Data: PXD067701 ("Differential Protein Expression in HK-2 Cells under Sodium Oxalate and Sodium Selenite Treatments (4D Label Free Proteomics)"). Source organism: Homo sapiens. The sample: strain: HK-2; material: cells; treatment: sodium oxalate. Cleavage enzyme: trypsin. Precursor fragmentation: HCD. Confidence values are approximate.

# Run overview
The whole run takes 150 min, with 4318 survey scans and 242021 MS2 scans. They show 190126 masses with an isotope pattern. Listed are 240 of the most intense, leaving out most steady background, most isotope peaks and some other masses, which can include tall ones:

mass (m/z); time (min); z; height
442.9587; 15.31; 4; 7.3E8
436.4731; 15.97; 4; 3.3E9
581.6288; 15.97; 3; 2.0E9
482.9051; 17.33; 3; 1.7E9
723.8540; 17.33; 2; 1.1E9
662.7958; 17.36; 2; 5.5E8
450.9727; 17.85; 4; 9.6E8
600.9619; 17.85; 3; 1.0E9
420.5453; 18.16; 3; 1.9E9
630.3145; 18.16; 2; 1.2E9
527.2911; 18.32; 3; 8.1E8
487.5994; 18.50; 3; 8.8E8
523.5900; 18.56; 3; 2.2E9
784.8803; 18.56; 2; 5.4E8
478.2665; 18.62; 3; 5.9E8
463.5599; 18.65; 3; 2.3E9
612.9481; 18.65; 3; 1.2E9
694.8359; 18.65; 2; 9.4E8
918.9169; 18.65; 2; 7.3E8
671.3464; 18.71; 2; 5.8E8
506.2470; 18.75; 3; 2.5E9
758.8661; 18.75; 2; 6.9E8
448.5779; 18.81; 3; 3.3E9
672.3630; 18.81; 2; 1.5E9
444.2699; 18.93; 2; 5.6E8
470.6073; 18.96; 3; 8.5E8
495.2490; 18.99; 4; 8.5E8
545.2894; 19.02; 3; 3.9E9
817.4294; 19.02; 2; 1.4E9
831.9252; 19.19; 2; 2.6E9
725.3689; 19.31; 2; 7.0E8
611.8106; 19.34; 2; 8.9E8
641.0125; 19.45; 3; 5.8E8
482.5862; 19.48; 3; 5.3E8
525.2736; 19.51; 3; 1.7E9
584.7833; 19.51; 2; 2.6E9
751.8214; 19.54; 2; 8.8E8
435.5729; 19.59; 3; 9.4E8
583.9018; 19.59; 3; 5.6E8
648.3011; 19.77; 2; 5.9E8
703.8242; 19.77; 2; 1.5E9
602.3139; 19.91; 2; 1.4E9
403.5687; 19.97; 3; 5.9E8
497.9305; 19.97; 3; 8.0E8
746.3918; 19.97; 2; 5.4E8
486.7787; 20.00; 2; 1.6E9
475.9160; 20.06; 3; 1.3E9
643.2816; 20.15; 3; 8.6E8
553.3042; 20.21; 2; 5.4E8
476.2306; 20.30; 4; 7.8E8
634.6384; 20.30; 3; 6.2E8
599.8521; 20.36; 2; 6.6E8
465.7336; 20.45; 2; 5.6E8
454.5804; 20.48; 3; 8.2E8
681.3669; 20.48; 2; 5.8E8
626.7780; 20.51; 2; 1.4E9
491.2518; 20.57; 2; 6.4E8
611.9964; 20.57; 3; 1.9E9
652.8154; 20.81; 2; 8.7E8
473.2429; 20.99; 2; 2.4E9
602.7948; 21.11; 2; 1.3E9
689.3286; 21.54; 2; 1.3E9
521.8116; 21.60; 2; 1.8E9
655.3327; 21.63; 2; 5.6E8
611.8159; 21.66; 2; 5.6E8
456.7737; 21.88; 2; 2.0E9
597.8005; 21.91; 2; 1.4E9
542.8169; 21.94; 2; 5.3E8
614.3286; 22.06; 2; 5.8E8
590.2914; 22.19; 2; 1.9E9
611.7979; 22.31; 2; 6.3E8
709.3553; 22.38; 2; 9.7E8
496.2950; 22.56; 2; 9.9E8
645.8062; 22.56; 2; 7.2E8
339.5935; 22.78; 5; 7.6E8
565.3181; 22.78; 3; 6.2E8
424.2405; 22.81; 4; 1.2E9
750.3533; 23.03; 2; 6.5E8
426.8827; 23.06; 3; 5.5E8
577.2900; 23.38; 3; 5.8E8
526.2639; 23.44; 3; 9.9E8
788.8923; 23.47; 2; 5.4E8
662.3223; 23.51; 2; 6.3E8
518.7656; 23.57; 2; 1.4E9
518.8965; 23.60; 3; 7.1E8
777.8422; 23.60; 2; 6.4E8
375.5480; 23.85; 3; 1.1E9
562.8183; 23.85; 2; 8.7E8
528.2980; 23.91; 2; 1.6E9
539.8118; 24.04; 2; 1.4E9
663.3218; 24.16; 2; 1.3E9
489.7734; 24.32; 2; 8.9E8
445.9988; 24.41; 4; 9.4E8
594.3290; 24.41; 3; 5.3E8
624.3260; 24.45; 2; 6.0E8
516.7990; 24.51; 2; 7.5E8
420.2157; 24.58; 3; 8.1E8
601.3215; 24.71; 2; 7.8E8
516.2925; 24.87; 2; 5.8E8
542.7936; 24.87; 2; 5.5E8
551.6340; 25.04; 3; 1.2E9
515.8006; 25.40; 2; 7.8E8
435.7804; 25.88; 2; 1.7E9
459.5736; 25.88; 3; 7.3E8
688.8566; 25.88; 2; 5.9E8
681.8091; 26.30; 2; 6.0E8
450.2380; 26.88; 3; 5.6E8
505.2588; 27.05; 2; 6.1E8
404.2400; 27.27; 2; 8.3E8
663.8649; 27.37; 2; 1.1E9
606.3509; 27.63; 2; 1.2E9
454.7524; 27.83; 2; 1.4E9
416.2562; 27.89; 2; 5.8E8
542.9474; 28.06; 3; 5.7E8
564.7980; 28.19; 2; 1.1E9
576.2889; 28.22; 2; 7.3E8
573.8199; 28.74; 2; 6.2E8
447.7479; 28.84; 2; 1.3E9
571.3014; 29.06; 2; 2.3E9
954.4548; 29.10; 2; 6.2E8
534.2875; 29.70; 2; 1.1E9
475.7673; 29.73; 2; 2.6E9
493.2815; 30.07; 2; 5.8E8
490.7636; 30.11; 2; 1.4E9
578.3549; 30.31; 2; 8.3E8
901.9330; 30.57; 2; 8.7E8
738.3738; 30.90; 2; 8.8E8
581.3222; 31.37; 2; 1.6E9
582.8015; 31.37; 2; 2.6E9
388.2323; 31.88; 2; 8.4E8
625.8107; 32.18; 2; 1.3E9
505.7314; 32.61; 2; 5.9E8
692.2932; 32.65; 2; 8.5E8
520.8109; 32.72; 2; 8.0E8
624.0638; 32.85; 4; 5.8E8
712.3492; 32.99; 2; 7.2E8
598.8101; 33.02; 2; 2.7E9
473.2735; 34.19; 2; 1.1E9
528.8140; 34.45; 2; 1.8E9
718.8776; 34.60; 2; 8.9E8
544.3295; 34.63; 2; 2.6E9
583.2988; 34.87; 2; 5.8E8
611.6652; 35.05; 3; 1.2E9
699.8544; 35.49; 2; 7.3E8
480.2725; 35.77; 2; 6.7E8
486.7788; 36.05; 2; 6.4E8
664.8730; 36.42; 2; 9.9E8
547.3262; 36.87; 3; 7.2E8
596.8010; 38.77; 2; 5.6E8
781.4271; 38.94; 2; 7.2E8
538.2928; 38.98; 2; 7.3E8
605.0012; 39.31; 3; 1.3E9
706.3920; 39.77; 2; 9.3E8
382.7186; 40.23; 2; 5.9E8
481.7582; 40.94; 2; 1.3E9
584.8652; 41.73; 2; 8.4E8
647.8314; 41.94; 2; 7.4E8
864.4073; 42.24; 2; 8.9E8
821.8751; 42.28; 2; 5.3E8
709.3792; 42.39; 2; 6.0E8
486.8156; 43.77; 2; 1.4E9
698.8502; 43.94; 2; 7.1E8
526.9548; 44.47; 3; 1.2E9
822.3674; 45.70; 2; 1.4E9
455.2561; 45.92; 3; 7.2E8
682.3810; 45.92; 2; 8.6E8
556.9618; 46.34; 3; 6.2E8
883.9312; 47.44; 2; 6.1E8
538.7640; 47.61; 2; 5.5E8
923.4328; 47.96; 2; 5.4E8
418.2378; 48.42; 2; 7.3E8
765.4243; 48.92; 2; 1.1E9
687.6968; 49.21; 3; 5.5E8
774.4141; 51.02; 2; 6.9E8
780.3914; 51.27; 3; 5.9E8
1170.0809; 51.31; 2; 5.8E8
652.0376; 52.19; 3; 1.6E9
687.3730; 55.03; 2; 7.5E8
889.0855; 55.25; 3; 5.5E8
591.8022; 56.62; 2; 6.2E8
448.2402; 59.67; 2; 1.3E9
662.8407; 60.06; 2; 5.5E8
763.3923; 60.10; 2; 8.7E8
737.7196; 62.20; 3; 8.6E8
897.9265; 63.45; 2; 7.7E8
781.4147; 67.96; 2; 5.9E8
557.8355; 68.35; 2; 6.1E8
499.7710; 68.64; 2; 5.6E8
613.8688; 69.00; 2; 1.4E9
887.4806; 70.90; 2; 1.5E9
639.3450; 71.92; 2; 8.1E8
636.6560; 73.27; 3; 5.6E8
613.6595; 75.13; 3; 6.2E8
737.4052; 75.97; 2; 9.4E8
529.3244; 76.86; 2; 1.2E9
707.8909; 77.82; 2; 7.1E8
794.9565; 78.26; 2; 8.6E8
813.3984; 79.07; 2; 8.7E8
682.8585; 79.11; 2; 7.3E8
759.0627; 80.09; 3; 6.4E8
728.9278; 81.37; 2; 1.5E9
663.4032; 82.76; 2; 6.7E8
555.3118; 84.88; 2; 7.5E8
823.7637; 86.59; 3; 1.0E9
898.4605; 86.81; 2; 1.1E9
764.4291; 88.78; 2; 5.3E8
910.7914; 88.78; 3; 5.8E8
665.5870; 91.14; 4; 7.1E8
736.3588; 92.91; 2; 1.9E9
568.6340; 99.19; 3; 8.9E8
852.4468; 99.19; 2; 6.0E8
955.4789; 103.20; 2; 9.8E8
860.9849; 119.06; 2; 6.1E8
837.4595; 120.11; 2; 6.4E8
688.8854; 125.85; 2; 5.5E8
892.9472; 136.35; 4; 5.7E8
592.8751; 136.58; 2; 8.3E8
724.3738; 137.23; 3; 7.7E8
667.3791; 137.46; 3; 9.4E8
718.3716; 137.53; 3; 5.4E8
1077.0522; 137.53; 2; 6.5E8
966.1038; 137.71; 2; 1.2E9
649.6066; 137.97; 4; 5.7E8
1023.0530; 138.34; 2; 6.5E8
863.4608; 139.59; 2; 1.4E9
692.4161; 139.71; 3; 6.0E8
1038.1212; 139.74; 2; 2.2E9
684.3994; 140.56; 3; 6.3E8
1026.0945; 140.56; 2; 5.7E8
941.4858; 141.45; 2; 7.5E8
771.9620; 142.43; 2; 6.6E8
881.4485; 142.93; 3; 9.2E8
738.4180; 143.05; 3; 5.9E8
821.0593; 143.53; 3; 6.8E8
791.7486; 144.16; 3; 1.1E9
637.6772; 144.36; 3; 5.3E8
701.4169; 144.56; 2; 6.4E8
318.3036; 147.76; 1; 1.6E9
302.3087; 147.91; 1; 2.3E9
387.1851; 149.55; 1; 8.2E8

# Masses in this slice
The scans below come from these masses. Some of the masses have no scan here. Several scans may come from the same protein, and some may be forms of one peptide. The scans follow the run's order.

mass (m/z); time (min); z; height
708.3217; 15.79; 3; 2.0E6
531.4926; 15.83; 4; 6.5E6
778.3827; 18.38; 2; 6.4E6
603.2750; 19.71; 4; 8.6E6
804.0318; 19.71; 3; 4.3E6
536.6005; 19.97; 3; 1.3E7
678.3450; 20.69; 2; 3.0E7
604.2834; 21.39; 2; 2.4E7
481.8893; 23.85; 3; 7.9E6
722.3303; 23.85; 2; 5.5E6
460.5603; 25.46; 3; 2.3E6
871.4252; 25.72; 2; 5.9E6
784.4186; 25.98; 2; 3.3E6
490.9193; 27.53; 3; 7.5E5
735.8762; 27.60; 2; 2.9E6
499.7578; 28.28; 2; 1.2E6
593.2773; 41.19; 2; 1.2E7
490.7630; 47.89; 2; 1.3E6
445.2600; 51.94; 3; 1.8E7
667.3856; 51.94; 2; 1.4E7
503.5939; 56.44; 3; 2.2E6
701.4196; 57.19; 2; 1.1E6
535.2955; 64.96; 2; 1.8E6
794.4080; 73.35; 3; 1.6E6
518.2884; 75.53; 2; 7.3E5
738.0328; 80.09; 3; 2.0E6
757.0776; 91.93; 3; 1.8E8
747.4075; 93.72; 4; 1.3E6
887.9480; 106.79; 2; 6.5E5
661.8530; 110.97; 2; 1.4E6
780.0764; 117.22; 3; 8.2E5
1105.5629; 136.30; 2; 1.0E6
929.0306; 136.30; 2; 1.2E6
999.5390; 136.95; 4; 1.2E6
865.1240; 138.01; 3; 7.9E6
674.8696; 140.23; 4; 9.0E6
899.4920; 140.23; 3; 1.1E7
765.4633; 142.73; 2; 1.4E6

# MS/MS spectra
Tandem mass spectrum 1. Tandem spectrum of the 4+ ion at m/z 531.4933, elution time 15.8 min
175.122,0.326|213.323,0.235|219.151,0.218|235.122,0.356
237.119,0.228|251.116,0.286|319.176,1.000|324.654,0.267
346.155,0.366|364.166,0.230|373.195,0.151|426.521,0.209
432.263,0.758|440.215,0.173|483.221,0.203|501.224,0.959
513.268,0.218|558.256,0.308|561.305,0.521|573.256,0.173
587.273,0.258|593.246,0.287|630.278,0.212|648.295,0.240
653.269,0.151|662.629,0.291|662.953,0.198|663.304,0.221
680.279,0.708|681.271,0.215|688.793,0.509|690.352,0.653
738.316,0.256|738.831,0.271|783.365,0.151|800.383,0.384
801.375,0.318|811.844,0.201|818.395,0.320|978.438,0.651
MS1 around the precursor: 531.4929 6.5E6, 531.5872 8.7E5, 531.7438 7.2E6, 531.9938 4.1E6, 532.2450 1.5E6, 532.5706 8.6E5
Annotation: y1 (175.122) | y3 (319.176) | y4 (432.263) | y5 (561.305) | y6 (690.352) | y7 (818.395) | y8 (978.438) | y9^2+ (558.256) | y11^2+ (688.793) | y12^2+ (738.316) | y13^2+ (811.844) | y14^3+ (587.273) | y15^3+ (630.278) | y16^3+ (662.629) | b2 (235.122) | b3 (364.166) | b4 (501.224) | b4^2+ (251.116) | b5 (648.295) | b5^2+ (324.654) | b9^2+ (573.256) | b10^2+ (653.269) | y7-18 (800.383) | y7-17 (801.375) | y11-17^2+ (680.279) | b3-18 (346.155) | b4-18 (483.221)
Potential peptides:
1. HPEHFVC(cam)THC(cam)QEEIGSR, probability 99%
Source protein: Paxillin (PXN, P49023)

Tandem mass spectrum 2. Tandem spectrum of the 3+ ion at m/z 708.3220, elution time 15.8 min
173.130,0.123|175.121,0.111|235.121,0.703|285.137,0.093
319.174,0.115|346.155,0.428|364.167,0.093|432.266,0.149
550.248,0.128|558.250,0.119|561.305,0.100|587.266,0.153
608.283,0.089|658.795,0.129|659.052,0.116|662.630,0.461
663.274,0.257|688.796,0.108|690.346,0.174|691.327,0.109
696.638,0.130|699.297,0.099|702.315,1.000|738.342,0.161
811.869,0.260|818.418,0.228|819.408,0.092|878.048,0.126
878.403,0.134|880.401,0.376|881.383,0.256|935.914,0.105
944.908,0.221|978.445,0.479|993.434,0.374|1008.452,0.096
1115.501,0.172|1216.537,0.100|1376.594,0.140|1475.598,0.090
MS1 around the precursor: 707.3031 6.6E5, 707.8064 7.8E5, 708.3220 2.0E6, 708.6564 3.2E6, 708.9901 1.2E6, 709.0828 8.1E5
Same neutral mass as scan 1, at another charge and at about the same time. Shared peaks include scan 1's y4, y5, y6, y8, y9^2+, y11^2+, y14^3+ and y16^3+.
Annotation: y1 (175.121) | y3 (319.174) | y4 (432.266) | y5 (561.305) | y6 (690.346) | y7 (818.418) | y8 (978.445) | y9 (1115.501) | y9^2+ (558.250) | y10 (1216.537) | y11 (1376.594) | y11^2+ (688.796) | y12^2+ (738.342) | y13^2+ (811.869) | y14^2+ (880.401) | y14^3+ (587.266) | y15^2+ (944.908) | y16^2+ (993.434) | y16^3+ (662.630) | b2 (235.121) | b3 (364.167) | b8 (1008.452) | y15-18^2+ (935.914) | b3-18 (346.155) | precursor-18^3+ (702.315) | HF internal (285.137)
Potential peptides:
1. HPEHFVC(cam)THC(cam)QEEIGSR, probability 99%
Source protein: Paxillin (PXN, P49023)

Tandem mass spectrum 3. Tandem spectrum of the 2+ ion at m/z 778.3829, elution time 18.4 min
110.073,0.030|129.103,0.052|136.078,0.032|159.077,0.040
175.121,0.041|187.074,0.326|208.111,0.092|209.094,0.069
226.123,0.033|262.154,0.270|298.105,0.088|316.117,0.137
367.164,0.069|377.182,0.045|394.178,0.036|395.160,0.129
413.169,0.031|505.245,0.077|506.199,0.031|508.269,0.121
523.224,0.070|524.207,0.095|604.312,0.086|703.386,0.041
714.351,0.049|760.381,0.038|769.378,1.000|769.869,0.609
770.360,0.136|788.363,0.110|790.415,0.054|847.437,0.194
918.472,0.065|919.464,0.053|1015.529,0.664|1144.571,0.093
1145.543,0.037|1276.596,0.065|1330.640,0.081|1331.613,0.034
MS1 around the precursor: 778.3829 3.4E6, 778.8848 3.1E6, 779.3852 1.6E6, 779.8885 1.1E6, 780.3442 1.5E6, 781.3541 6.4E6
Annotation: y1 (175.121) | y2 (262.154) | y3 (377.182) | y4 (505.245) | y5 (604.312) | y6 (703.386) | y7 (790.415) | y8 (847.437) | y9 (918.472) | y10 (1015.529) | y10^2+ (508.269) | y11 (1144.571) | y13 (1330.640) | y14^2+ (714.351) | b2 (226.123) | b2-18 (208.111) | b2-17 (209.094) | b4-18 (394.178) | b4-17 (395.160) | b5-18 (523.224) | b5-17 (524.207) | b13-18 (1276.596) | precursor-18^2+ (769.378) | precursor-17^2+ (769.869) | GE-28 internal (159.077) | GE internal (187.074) | GEE-18 internal (298.105) | GEE internal (316.117) | PGEE internal (413.169)
Potential peptides:
1. QPGEEPAGSVVQDSR, probability 99%
Source protein: Ubiquitin carboxyl-terminal hydrolase isozyme L5 (UCHL5, Q9Y5K5)

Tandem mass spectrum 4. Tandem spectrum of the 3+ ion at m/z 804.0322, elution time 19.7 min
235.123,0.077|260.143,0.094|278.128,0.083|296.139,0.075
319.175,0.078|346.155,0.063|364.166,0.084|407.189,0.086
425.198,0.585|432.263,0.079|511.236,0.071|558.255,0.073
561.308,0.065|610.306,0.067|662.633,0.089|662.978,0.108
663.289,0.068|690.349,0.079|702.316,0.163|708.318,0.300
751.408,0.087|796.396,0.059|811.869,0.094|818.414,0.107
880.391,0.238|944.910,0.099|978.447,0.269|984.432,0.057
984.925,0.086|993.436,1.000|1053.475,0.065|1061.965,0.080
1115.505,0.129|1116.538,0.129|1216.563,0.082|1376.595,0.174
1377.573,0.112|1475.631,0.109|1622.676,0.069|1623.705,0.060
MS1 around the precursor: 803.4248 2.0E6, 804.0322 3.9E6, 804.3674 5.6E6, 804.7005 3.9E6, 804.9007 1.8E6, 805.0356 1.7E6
Relative to scan 2, this peptide measures about 287.13 Da heavier. Shared peaks include scan 2's y9^2+, y10, y11, y13^2+, y14^2+, y15^2+, y16^2+ and y16^3+.
Annotation: y3 (319.175) | y4 (432.263) | y5 (561.308) | y6 (690.349) | y7 (818.414) | y8 (978.447) | y9 (1115.505) | y9^2+ (558.255) | y10 (1216.563) | y11 (1376.595) | y12 (1475.631) | y13^2+ (811.869) | y14^2+ (880.391) | y15^2+ (944.910) | y16^2+ (993.436) | y16^3+ (662.633) | y17^2+ (1061.965) | y17^3+ (708.318) | b3 (425.198) | y16-18^2+ (984.432) | y16-17^2+ (984.925) | y17-17^2+ (1053.475) | b3-18 (407.189) | a2 (260.143) | HP internal (235.123) | HPE-18 internal (346.155) | HPE internal (364.166) | PEHF internal (511.236) | PEHFV internal (610.306)
Potential peptides:
1. TWHPEHFVC(cam)THC(cam)QEEIGSR, probability 99%
Source protein: Paxillin (PXN, P49023)

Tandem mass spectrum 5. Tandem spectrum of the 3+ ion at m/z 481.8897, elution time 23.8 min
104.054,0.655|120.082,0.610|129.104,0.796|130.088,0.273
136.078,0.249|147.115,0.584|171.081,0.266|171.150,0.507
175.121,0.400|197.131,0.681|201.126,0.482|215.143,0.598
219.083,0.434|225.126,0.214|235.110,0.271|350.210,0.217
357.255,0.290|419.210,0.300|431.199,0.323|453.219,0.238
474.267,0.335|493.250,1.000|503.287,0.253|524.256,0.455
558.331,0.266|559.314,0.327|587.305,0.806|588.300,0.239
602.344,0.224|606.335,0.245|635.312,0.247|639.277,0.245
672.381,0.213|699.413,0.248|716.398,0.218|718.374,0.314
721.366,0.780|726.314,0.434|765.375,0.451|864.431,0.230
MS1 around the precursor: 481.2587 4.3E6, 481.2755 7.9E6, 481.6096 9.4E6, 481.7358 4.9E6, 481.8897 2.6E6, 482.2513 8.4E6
Annotation: y1 (175.121) | y3 (453.219) | y4 (524.256) | y5 (639.277) | y6 (726.314) | b3 (419.210) | b5 (587.305) | Imm-M (104.054) | Imm-F (120.082) | Imm-Y (136.078)
Potential peptides:
1. DRFPAMSDAYDR, probability 99%
Source protein: Purine nucleoside phosphorylase (PNP, P00491)

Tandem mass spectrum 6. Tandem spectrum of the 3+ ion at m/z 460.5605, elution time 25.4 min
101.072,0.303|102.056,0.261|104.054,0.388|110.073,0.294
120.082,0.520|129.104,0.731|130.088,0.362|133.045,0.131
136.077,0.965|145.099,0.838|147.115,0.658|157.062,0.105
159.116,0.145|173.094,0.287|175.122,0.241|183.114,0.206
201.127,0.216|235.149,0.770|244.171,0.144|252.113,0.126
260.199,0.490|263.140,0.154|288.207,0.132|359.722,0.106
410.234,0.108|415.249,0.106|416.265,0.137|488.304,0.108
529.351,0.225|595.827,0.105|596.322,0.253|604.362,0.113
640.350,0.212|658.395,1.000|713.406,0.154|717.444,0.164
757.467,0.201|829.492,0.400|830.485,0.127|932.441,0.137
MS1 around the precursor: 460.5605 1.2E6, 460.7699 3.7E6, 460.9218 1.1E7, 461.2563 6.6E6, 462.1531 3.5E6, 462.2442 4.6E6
Annotation: y1 (147.115) | y6 (713.406) | y1-18 (129.104) | y1-17 (130.088) | a1 (102.056) | a2 (201.127) | Imm-M (104.054) | Imm-H (110.073) | Imm-F (120.082) | Imm-C(cam) (133.045)
Potential peptides:
1. EVMFC(cam)TLNTHK, probability 30%
Source protein: PDZ domain-containing protein GIPC1 (GIPC1, O14908), if the peptide is right

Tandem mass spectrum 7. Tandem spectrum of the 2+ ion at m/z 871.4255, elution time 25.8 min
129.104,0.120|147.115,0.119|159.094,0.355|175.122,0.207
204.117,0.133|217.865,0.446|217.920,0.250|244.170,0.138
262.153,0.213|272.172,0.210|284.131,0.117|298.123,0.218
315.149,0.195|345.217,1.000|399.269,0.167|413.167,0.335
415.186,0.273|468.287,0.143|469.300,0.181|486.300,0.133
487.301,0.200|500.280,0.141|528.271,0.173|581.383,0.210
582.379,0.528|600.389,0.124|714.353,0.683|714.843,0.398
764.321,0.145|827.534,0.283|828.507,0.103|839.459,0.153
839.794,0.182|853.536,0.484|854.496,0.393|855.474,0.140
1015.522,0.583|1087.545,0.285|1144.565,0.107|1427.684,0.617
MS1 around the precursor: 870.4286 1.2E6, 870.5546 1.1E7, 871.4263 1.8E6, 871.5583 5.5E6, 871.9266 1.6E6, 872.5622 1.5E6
Against scan 3, the neutral mass is about 186.09 Da heavier. Recurring here: that scan's y1, y2, y10, y11 and y14^2+.
Annotation: y1 (175.122) | y2 (262.153) | y10 (1015.522) | y11 (1144.565) | y14 (1427.684) | y14^2+ (714.353) | b2 (315.149) | b2-17 (298.123) | PGEE internal (413.167) | Imm-W (159.094)
Potential peptides:
1. WQPGEEPAGSVVQDSR, probability 90%
Source protein: Ubiquitin carboxyl-terminal hydrolase isozyme L5 (UCHL5, Q9Y5K5)

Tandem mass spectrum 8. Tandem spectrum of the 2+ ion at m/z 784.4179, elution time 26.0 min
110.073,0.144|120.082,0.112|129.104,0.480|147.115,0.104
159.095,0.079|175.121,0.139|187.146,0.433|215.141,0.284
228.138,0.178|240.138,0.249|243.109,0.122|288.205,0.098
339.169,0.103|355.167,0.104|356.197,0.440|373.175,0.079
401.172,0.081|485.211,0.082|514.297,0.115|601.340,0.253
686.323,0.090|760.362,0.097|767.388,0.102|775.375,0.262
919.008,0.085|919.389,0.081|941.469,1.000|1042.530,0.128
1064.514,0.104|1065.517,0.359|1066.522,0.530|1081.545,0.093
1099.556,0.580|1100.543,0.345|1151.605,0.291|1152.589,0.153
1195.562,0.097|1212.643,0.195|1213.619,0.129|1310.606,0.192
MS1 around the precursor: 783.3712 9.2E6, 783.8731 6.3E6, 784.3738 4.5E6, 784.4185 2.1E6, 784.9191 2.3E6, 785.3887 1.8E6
Annotation: y1 (175.121) | y2 (288.205) | y4 (514.297) | y5 (601.340) | y8 (941.469) | y9 (1042.530) | y10 (1099.556) | y11 (1212.643) | b2 (228.138) | b3 (356.197) | b11 (1151.605) | y10-18 (1081.545) | b3-17 (339.169)
Potential peptides:
1. LNQLGTPQDSPELR, probability 99%
Source protein: Syntaxin-7 (STX7, O15400)

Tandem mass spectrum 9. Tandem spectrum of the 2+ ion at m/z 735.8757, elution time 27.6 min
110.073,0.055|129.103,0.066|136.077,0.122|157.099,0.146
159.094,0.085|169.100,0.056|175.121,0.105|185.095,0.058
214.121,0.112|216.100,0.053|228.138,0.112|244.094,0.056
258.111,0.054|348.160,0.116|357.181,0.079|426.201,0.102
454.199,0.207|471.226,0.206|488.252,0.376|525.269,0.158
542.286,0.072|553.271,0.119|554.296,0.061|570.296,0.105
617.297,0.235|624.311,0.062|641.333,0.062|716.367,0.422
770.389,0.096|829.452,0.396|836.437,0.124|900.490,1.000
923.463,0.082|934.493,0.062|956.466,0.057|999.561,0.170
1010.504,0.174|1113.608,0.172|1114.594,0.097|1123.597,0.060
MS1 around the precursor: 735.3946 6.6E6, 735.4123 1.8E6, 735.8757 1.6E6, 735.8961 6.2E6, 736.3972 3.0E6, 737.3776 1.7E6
Annotation: y1 (175.121) | y7 (836.437) | y8 (923.463) | y9 (1010.504) | y10 (1123.597) | b2 (185.095) | b3 (348.160) | b6-18 (617.297) | a2 (157.099) | Imm-Y (136.077)
Potential peptides:
1. SPYLSSPVSSYQR, probability 99%
Source protein: RNA-binding motif, single-stranded-interacting protein 2 (RBMS2, Q15434)

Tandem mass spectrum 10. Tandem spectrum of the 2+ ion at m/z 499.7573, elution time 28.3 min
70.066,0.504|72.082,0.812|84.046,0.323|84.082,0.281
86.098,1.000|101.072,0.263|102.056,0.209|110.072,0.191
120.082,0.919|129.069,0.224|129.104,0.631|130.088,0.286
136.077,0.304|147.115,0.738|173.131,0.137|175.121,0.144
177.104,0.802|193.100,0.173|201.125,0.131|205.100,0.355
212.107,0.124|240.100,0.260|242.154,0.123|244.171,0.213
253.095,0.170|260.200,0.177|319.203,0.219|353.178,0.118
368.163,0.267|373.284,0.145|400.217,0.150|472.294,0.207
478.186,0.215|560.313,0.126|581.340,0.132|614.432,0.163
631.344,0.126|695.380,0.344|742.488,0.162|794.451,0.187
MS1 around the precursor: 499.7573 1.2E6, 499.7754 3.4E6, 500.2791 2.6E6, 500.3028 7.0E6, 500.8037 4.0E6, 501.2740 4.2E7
Annotation: y1 (147.115) | y5 (560.313) | y6 (631.344) | b3 (368.163) | y1-18 (129.104) | y1-17 (130.088) | a2 (193.100) | Imm-E-18 (84.046) | Imm-K-17 (84.082) | Imm-L/I (86.098) | Imm-E (102.056) | Imm-F (120.082) | Imm-Y (136.077)
Potential peptides:
1. GYFALGNEK, probability 35%
Source protein: U3 small nucleolar RNA-associated protein 18 homolog (UTP18, Q9Y5J1), if the peptide is right

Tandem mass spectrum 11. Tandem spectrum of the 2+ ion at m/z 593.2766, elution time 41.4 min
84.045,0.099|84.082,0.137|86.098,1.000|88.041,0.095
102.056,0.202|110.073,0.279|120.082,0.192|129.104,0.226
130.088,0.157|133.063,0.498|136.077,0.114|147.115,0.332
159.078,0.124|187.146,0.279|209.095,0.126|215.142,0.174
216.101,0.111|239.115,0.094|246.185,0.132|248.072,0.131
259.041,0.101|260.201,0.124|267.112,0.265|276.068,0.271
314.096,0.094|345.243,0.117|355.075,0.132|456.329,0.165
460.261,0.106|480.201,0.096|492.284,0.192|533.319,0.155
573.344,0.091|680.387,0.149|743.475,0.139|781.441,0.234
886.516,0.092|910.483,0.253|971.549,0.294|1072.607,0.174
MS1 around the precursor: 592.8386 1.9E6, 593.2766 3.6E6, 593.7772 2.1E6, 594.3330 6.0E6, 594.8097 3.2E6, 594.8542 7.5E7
Annotation: y1 (147.115) | y2 (246.185) | y5 (533.319) | y6 (680.387) | y7 (781.441) | y8 (910.483) | b2 (276.068) | y1-18 (129.104) | y1-17 (130.088) | a1 (88.041) | a2 (248.072) | Imm-E-18 (84.045) | Imm-K-17 (84.082) | Imm-E (102.056) | Imm-F (120.082)
Potential peptides:
1. DC(cam)ETFGMVVK, probability 99%
Source protein: Isoform 2 of Periphilin-1 (PPHLN1, Q8NEY8-2) (or a close relative)

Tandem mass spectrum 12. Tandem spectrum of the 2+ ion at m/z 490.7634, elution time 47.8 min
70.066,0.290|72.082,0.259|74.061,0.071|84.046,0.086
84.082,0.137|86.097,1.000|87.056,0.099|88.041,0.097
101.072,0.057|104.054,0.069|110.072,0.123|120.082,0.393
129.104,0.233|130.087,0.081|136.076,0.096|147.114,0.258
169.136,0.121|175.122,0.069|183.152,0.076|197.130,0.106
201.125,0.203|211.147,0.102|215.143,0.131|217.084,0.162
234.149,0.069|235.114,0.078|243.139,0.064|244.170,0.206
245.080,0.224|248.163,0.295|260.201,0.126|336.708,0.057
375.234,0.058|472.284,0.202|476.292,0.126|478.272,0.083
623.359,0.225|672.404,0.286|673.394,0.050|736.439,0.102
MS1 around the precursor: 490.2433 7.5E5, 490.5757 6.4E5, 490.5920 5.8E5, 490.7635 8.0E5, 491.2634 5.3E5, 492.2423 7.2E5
Annotation: y1 (175.122) | y3 (375.234) | y4 (476.292) | y5 (623.359) | y6 (736.439) | b2 (245.080) | a1 (88.041) | a2 (217.084) | Imm-T (74.061) | Imm-E-18 (84.046) | Imm-L/I (86.097) | Imm-F (120.082)
Potential peptides:
1. DELFTSLR, probability 50%
2. EDLTYALR, probability 50%
Source protein: Sec1 family domain-containing protein 2 (SCFD2, Q8WU76), if the peptide is right

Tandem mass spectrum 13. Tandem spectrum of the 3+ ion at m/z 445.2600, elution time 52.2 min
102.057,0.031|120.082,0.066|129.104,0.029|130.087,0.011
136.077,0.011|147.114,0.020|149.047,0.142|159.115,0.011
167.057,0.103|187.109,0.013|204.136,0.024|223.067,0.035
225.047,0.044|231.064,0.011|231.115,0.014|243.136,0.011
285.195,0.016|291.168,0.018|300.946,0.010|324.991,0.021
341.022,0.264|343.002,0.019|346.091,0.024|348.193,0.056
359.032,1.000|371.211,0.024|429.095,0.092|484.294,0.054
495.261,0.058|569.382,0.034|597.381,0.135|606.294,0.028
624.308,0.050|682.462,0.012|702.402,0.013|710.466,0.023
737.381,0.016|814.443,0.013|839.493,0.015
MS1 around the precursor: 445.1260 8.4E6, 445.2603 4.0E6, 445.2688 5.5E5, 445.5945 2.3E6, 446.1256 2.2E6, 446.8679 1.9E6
Annotation: y1 (147.114) | y5 (624.308) | b5 (484.294) | b6 (597.381) | b7 (710.466) | y1-18 (129.104) | y1-17 (130.087) | y5-18 (606.294) | a6 (569.382) | Imm-E (102.057) | Imm-Y (136.077)
Potential peptides:
1. GKIQGIIAEYNK, probability 90%
Source protein: TBC1 domain family member 9 (TBC1D9, Q6ZT07)

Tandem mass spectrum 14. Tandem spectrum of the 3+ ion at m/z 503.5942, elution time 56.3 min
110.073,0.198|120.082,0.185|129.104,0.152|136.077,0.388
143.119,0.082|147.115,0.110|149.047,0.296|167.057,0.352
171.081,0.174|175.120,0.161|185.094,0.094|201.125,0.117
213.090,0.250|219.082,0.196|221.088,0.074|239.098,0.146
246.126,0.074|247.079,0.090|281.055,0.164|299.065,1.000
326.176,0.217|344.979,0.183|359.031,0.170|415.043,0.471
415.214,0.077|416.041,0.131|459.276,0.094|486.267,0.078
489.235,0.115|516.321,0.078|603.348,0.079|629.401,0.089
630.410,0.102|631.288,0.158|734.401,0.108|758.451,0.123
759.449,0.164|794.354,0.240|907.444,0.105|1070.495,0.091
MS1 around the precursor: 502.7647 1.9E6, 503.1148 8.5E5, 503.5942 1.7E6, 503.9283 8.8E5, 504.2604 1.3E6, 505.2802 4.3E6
Annotation: y1 (147.115) | y3 (415.214) | y5 (631.288) | y6 (794.354) | y7 (907.444) | y8 (1070.495) | b3 (326.176) | y1-18 (129.104) | PDIY internal (489.235) | Imm-H (110.073) | Imm-Y (136.077)
Potential peptides:
1. IPDIYIYTDHMK, probability 99%
Source protein: RNA 3'-terminal phosphate cyclase-like protein (RCL1, Q9Y2P8)

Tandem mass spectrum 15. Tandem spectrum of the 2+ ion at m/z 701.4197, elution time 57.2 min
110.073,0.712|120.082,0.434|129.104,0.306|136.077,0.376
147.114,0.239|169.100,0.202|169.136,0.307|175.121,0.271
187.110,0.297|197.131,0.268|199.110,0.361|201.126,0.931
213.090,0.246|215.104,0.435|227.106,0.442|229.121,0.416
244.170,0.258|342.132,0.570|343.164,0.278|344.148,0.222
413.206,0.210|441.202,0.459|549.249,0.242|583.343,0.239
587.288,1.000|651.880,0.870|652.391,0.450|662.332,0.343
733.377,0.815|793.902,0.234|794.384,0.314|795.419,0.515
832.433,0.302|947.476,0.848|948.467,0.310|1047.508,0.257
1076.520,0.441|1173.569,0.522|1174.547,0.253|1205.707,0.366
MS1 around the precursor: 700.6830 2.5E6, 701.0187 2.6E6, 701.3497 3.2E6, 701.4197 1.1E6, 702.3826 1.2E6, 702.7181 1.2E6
Annotation: y1 (147.114) | y12 (1205.707) | y13^2+ (651.880) | b2 (197.131) | y1-18 (129.104) | a2 (169.136)
Potential peptides:
1. VPPVGILAPEANPK, probability 40%
Source protein: Transcription factor 20 (TCF20, Q9UGU0), if the peptide is right

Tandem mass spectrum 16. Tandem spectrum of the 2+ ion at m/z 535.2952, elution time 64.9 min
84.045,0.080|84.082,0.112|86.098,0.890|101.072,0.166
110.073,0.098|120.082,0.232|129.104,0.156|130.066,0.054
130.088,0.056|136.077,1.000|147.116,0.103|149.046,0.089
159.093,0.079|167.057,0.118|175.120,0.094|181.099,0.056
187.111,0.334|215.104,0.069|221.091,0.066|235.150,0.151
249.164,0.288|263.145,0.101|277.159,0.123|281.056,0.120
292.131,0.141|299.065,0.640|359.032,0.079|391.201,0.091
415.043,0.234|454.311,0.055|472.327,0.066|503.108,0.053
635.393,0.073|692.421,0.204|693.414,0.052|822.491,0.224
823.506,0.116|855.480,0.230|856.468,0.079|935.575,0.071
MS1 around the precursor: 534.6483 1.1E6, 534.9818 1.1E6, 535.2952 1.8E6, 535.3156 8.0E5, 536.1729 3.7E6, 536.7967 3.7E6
Annotation: y1 (175.120) | y4 (472.327) | y5 (635.393) | y6 (692.421) | y7 (855.480) | b2 (215.104) | a2 (187.111) | YL-28 internal (249.164) | YL internal (277.159) | Imm-L/I (86.098) | Imm-Y (136.077)
Potential peptides:
1. DVYGYLLAR, probability 90%
Source protein: Anaphase-promoting complex subunit 7 (ANAPC7, Q9UJX3)

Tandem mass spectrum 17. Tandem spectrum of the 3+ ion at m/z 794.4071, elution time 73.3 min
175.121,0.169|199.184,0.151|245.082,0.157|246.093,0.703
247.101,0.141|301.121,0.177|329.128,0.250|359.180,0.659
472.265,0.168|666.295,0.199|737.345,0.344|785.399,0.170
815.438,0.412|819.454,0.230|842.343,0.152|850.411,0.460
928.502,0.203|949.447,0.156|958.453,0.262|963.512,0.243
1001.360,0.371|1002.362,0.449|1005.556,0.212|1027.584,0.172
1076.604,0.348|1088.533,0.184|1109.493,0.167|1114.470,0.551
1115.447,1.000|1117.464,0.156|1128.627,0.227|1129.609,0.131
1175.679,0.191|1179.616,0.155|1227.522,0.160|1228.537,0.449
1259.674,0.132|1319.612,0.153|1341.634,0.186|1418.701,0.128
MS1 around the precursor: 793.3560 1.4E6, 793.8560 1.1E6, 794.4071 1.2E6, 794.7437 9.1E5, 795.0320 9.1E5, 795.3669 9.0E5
Annotation: y6 (666.295) | y7 (737.345) | y8 (850.411) | y9 (963.512) | b12 (1319.612) | b13 (1418.701)
Potential peptides:
1. KIDLC(cam)LSSEGSEVILATSSDEK, probability 60%
Source protein: Intraflagellar transport protein 25 homolog (IFT25, Q9Y547), if the peptide is right

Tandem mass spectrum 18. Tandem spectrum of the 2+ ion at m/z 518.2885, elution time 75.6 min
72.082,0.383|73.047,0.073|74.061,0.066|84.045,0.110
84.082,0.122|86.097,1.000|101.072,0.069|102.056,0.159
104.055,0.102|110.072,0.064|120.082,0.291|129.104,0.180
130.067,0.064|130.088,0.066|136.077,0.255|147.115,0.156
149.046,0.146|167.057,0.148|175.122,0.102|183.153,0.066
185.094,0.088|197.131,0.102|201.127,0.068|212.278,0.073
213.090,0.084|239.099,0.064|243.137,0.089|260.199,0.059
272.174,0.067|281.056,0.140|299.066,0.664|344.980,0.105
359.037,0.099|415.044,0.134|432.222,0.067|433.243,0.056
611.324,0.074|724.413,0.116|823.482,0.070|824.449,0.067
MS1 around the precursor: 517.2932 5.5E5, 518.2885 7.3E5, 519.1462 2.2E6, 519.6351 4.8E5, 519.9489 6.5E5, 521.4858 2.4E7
Annotation: y1 (147.115) | y5 (611.324) | y6 (724.413) | y7 (823.482) | b2 (213.090) | y1-18 (129.104) | y1-17 (130.088) | a2 (185.094) | PV internal (197.131) | Imm-V (72.082) | Imm-K-17 (84.082) | Imm-L/I (86.097) | Imm-M (104.055) | Imm-Y (136.077)
Potential peptides:
1. DPVLGYLMK, probability 80%
Source protein: Transportin-3 (TNPO3, Q9Y5L0), if the peptide is right

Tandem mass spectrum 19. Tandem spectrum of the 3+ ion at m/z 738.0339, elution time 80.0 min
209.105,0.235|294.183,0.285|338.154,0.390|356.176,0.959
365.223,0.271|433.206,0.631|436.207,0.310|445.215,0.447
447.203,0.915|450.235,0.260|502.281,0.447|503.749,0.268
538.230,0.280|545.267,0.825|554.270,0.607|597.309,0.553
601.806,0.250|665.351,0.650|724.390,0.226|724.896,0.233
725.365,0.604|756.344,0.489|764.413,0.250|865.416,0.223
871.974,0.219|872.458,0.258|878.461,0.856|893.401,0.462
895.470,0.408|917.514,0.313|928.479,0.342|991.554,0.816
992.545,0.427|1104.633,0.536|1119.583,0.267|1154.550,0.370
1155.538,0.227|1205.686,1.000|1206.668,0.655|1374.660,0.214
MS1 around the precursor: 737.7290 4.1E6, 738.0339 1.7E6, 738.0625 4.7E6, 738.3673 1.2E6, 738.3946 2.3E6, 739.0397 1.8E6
Annotation: y4 (450.235) | y5 (597.309) | y6 (725.365) | y8 (895.470) | b9 (1154.550) | y4-17 (433.206) | y8-17 (878.461) | y10-18 (1155.538)
Potential peptides:
1. LLTHWEQMDYGLQFTSSR, probability 90%
Source protein: ORM1-like protein 2 (ORMDL2, Q53FV1)
Looks chimeric with: FAHIDGDHLTLLNVYHAFK/3 at m/z 737.73, with y2 (294.183) | b3 (356.176) | y3 (365.223) | y4 (502.281) | y5 (665.351) | b7 (756.344) | y6 (764.413) | b8 (893.401) | y9 (1104.633) | y10 (1205.686)

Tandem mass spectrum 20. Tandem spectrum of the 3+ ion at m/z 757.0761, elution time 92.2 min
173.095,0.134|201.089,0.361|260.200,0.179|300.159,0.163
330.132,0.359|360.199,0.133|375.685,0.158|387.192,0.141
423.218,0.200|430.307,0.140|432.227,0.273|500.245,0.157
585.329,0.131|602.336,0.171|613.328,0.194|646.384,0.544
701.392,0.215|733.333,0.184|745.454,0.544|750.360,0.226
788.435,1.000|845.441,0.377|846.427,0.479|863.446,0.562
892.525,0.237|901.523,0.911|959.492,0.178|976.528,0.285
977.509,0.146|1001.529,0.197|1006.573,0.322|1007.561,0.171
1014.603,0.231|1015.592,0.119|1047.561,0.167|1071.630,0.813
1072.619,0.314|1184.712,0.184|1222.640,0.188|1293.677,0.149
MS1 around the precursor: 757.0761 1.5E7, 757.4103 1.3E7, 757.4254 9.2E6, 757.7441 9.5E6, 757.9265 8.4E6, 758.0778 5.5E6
Annotation: none made
Potential peptides: none found

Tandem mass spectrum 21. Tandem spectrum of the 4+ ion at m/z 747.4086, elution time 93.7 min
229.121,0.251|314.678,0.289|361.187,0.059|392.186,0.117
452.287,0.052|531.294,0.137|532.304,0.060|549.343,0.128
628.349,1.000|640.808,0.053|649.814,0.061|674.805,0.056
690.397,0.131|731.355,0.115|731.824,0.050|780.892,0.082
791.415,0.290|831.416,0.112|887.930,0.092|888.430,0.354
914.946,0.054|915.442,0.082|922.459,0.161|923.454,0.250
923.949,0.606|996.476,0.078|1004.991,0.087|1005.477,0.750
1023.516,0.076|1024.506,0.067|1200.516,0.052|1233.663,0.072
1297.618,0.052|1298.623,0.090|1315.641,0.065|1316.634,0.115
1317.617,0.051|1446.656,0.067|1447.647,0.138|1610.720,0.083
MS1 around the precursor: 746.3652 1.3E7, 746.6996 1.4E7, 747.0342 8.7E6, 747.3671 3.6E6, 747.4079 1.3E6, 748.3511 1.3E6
Annotation: y8^2+ (452.287) | y10^2+ (549.343)
Potential peptides:
1. GGLGVGEPGPLGGGGSGGPQMGLPPPPPALRPR, probability 60%
Source protein: PDZ domain-containing protein GIPC1 (GIPC1, O14908), if the peptide is right

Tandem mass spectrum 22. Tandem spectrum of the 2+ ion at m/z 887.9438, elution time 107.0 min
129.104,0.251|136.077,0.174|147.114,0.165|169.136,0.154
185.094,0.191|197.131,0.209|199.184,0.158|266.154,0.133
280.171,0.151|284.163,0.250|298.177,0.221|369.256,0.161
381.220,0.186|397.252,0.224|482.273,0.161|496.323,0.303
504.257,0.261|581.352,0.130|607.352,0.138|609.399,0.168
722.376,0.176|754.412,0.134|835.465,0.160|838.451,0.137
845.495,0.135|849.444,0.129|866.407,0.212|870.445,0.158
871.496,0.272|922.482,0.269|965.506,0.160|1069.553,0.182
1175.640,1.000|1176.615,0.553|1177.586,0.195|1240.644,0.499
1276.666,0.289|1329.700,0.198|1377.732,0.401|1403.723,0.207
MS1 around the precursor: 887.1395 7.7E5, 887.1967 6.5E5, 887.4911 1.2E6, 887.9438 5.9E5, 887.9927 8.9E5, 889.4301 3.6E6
Annotation: y6 (722.376) | y7 (835.465) | y8 (922.482) | y9 (1069.553) | a2 (129.104) | Imm-Y (136.077)
Potential peptides:
1. VGNTYGNFSLATMFPR, probability 70%
Source protein: UBX domain-containing protein 4 (UBXN4, Q92575), if the peptide is right

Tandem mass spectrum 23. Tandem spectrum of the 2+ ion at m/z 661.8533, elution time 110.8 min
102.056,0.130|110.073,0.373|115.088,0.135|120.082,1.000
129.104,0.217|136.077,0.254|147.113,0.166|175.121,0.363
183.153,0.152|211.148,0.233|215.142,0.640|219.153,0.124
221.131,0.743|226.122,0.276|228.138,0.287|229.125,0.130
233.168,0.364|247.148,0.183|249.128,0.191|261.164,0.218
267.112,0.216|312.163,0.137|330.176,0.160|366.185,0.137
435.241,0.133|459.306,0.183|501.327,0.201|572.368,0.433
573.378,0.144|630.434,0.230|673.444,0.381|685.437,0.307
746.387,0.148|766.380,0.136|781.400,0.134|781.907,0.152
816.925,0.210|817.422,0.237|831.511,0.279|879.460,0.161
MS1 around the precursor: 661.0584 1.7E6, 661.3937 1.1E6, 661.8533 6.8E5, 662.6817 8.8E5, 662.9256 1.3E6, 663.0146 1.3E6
Annotation: none made
Potential peptides: no reliable match

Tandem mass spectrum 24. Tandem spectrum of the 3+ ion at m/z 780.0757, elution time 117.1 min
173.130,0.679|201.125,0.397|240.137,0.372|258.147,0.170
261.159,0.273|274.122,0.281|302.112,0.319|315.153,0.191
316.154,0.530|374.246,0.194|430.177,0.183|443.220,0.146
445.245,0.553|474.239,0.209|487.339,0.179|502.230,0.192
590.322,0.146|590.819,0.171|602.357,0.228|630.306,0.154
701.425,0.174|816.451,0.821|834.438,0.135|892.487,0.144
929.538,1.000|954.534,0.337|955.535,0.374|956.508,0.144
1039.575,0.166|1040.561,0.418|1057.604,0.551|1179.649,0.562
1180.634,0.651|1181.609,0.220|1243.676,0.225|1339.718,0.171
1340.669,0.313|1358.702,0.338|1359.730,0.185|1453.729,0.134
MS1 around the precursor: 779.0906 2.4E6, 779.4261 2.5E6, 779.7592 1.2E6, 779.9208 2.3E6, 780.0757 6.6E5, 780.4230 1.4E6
Annotation: y4 (445.245) | y7 (834.438)
Potential peptides:
1. KLDSLGLC(cam)SVSC(cam)ALEFIPNSK, probability 60%
Source protein: Translational activator of cytochrome c oxidase 1 (TACO1, Q9BSH4), if the peptide is right
Looks chimeric with: SLDWQIDVDLLNK/2 at m/z 779.92, with b2 (201.125) | b4 (502.230) | y7 (816.451) | y10 (1243.676) | y11 (1358.702)

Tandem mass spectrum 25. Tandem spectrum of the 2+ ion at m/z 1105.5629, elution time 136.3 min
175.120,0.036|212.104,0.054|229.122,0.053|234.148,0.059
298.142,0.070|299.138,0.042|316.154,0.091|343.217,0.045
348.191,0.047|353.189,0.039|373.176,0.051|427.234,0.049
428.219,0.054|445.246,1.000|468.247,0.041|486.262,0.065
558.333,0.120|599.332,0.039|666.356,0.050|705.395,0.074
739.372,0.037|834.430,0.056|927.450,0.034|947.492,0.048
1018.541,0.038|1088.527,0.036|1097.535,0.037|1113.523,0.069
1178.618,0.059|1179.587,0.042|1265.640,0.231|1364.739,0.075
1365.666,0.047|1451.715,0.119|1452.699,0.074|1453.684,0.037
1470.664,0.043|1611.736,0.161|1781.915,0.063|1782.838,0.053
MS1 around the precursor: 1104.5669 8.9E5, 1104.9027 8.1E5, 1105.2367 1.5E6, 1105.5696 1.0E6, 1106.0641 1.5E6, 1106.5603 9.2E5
Annotation: y2 (234.148) | y3 (348.191) | y4 (445.246) | y5 (558.333) | y6 (705.395) | y7 (834.430) | y9 (1018.541) | y10 (1178.618) | y11 (1265.640) | y13 (1451.715) | y14 (1611.736) | b2 (229.122) | b3 (316.154) | b5 (486.262) | b6 (599.332) | y4-18 (427.234) | y4-17 (428.219) | b3-18 (298.142) | b5-18 (468.247) | b9-18 (927.450) | PN internal (212.104) | PNS internal (299.138) | DSLG internal (373.176)
Potential peptides:
1. LDSLGLC(cam)SVSC(cam)ALEFIPNSK, probability 99%
Source protein: Translational activator of cytochrome c oxidase 1 (TACO1, Q9BSH4)

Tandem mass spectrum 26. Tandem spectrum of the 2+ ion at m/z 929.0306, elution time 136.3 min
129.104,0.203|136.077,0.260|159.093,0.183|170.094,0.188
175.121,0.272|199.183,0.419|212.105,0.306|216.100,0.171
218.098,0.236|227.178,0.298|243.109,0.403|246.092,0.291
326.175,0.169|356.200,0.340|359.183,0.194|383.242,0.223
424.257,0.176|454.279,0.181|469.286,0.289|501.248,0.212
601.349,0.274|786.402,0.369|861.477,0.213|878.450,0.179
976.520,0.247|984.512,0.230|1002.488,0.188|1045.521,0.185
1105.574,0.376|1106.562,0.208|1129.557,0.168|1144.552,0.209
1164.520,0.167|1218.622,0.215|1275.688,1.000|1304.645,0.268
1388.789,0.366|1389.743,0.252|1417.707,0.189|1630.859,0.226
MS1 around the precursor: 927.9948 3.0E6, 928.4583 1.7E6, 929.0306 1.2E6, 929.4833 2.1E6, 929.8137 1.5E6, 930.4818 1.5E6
Annotation: y3 (383.242) | y4 (454.279) | y5 (601.349) | y8 (976.520) | y9 (1105.574) | y11 (1275.688) | y12 (1388.789) | y15 (1630.859) | b2 (227.178) | b5 (469.286) | y1-18 (129.104) | a2 (199.183) | GGQ internal (243.109)
Potential peptides:
1. LLGGQIGLEDFIFAHVK, probability 95%
Source protein: PDZ domain-containing protein GIPC1 (GIPC1, O14908) (or a close relative)

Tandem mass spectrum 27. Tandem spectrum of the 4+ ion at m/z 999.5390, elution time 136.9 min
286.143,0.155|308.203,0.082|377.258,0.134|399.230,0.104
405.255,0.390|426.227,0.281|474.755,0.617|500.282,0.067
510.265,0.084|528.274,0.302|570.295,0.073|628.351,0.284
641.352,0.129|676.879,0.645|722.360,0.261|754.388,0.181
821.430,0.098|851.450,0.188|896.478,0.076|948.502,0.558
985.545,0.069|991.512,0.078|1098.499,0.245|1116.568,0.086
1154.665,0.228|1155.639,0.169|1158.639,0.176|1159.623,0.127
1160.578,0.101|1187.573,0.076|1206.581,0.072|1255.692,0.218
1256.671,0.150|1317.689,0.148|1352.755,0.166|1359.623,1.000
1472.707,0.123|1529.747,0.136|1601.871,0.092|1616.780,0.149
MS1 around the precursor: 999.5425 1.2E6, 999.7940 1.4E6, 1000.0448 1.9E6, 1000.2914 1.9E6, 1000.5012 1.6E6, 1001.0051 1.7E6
Annotation: y8 (754.388) | y9 (851.450) | y9^2+ (426.227) | y10 (948.502) | y10^2+ (474.755) | y12 (1158.639) | y13 (1255.692) | y13^2+ (628.351) | y14 (1352.755) | y14^2+ (676.879) | b23^2+ (1160.578) | b9-18 (896.478) | DGL internal (286.143) | LPP internal (308.203) | TLSP internal (399.230) | LPPP internal (405.255)
Potential peptides:
1. LEVSVDGLTLSPDPEERPGAEGAPLLPPPLPPPSPPGSGR, probability 60%
Source protein: Golgi resident protein GCP60 (ACBD3, Q9H3P7), if the peptide is right

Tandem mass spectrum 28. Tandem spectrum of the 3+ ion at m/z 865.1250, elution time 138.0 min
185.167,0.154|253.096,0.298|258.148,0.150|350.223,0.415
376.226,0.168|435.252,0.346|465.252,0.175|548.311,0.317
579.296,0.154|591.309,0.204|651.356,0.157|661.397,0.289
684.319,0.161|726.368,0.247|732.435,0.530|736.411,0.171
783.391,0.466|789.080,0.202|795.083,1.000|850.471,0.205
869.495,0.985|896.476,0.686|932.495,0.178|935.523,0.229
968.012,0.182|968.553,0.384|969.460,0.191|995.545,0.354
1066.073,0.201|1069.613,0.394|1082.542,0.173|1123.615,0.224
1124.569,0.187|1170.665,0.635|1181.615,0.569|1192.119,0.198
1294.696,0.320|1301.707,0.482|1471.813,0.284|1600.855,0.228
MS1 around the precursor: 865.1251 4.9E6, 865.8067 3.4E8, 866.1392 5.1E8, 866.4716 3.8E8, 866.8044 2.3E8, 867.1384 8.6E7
Annotation: y4 (548.311) | y10 (1123.615)
Potential peptides:
1. GC(cam)GAAPGRTLHFTAAVPAGHNKWSK with an M+2 precursor, probability 35%
2. NVMEQFNPGLRNLINLGKNYEK with an M+2 precursor, probability 10%
Source protein: Translational activator of cytochrome c oxidase 1 (TACO1, Q9BSH4), if the peptide is right

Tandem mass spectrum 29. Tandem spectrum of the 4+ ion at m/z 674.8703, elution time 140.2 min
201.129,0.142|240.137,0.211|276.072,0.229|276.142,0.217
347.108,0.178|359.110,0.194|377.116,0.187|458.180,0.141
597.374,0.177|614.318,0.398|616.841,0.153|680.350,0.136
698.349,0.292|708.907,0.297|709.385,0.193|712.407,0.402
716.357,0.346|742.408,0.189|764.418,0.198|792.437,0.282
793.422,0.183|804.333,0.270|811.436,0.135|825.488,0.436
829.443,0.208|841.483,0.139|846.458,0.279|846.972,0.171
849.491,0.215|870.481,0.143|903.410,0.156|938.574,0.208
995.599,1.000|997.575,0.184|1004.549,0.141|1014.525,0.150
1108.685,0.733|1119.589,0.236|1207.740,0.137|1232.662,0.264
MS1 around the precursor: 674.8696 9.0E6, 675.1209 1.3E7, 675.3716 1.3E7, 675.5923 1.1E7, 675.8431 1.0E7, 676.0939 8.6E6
Annotation: y5 (597.374) | y6 (712.407) | y7 (825.488) | y8 (938.574) | y9 (995.599) | y10 (1108.685) | y11 (1207.740) | y14^2+ (792.437) | y16^2+ (870.481) | b6 (716.357) | b7 (829.443) | b9 (1014.525) | b2-18 (240.137) | b6-18 (698.349) | b7-18 (811.436) | C(cam)DT internal (377.116)
Potential peptides:
1. EKVETELQGVC(cam)DTVLGLLDSHLIK, probability 99%
Source protein: 14-3-3 protein sigma (SFN, P31947)

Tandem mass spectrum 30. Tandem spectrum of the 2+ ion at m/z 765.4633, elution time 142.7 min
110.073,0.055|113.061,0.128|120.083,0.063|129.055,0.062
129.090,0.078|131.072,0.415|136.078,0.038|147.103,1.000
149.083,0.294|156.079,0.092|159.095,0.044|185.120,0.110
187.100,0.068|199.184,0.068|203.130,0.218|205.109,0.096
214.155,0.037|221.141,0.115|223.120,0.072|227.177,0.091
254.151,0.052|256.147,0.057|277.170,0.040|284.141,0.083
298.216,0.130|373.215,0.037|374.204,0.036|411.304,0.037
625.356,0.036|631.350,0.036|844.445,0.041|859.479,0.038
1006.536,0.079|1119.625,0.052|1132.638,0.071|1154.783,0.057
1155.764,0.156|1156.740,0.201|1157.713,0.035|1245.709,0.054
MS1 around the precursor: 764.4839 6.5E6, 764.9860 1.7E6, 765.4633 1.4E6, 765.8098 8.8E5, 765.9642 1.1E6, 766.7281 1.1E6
Annotation: y5 (631.350) | y7 (859.479) | y8 (1006.536) | y9 (1119.625) | b2 (227.177) | b3 (298.216) | b4 (411.304) | a2 (199.184) | Imm-F (120.083)
Potential peptides:
1. LLALLFEVLQQDK, probability 90%
Source protein: Transportin-3 (TNPO3, Q9Y5L0)

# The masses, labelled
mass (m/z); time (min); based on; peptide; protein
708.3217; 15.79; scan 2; HPEHFVC(cam)THC(cam)QEEIGSR; PXN
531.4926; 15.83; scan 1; HPEHFVC(cam)THC(cam)QEEIGSR; PXN
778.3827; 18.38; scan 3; QPGEEPAGSVVQDSR; UCHL5
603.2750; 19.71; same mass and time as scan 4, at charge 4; TWHPEHFVC(cam)THC(cam)QEEIGSR; PXN
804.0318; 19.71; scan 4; TWHPEHFVC(cam)THC(cam)QEEIGSR; PXN
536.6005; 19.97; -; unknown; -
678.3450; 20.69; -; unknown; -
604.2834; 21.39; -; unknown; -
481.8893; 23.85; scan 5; DRFPAMSDAYDR; PNP
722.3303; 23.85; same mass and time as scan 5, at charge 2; DRFPAMSDAYDR; PNP
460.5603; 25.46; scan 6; EVMFC(cam)TLNTHK (only a guess); GIPC1, if the peptide is right
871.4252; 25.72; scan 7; WQPGEEPAGSVVQDSR; UCHL5
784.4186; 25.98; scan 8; LNQLGTPQDSPELR; STX7
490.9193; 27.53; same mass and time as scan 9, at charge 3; SPYLSSPVSSYQR; RBMS2
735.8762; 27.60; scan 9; SPYLSSPVSSYQR; RBMS2
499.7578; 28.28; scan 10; GYFALGNEK (only a guess); UTP18, if the peptide is right
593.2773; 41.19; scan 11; DC(cam)ETFGMVVK; PPHLN1 (or a close relative)
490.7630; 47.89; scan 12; DELFTSLR (uncertain); SCFD2, if the peptide is right
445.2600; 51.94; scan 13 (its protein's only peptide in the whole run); GKIQGIIAEYNK; TBC1D9 (rests on one peptide)
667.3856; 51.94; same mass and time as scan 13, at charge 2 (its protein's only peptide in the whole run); GKIQGIIAEYNK; TBC1D9 (rests on one peptide)
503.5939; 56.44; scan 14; IPDIYIYTDHMK; RCL1
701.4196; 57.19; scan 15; VPPVGILAPEANPK (only a guess); TCF20, if the peptide is right
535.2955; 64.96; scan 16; DVYGYLLAR; ANAPC7
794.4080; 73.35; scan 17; KIDLC(cam)LSSEGSEVILATSSDEK (uncertain); IFT25, if the peptide is right
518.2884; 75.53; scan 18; DPVLGYLMK (uncertain); TNPO3, if the peptide is right
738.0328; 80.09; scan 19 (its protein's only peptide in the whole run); LLTHWEQMDYGLQFTSSR; ORMDL2 (rests on one peptide)
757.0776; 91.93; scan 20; unknown; -
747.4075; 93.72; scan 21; GGLGVGEPGPLGGGGSGGPQMGLPPPPPALRPR (uncertain); GIPC1, if the peptide is right
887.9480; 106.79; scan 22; VGNTYGNFSLATMFPR (uncertain); UBXN4, if the peptide is right
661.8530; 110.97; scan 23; unknown; -
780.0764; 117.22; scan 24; KLDSLGLC(cam)SVSC(cam)ALEFIPNSK (uncertain); TACO1, if the peptide is right
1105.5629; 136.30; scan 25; LDSLGLC(cam)SVSC(cam)ALEFIPNSK; TACO1
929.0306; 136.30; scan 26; LLGGQIGLEDFIFAHVK; GIPC1 (or a close relative)
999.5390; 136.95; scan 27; LEVSVDGLTLSPDPEERPGAEGAPLLPPPLPPPSPPGSGR (uncertain); ACBD3, if the peptide is right
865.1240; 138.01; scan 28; GC(cam)GAAPGRTLHFTAAVPAGHNKWSK with an M+2 precursor (only a guess); TACO1, if the peptide is right
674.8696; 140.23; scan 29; EKVETELQGVC(cam)DTVLGLLDSHLIK; SFN
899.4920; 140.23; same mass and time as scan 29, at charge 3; EKVETELQGVC(cam)DTVLGLLDSHLIK; SFN
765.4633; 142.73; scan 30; LLALLFEVLQQDK; TNPO3

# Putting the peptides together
- Scans 1, 2 and 4: 2 peptides of Paxillin (PXN, P49023). These scans cover residues 376-394 of its 591 residues.
- Scans 3 and 7: 2 peptides of Ubiquitin carboxyl-terminal hydrolase isozyme L5 (UCHL5, Q9Y5K5). These scans cover residues 58-73 of its 329 residues.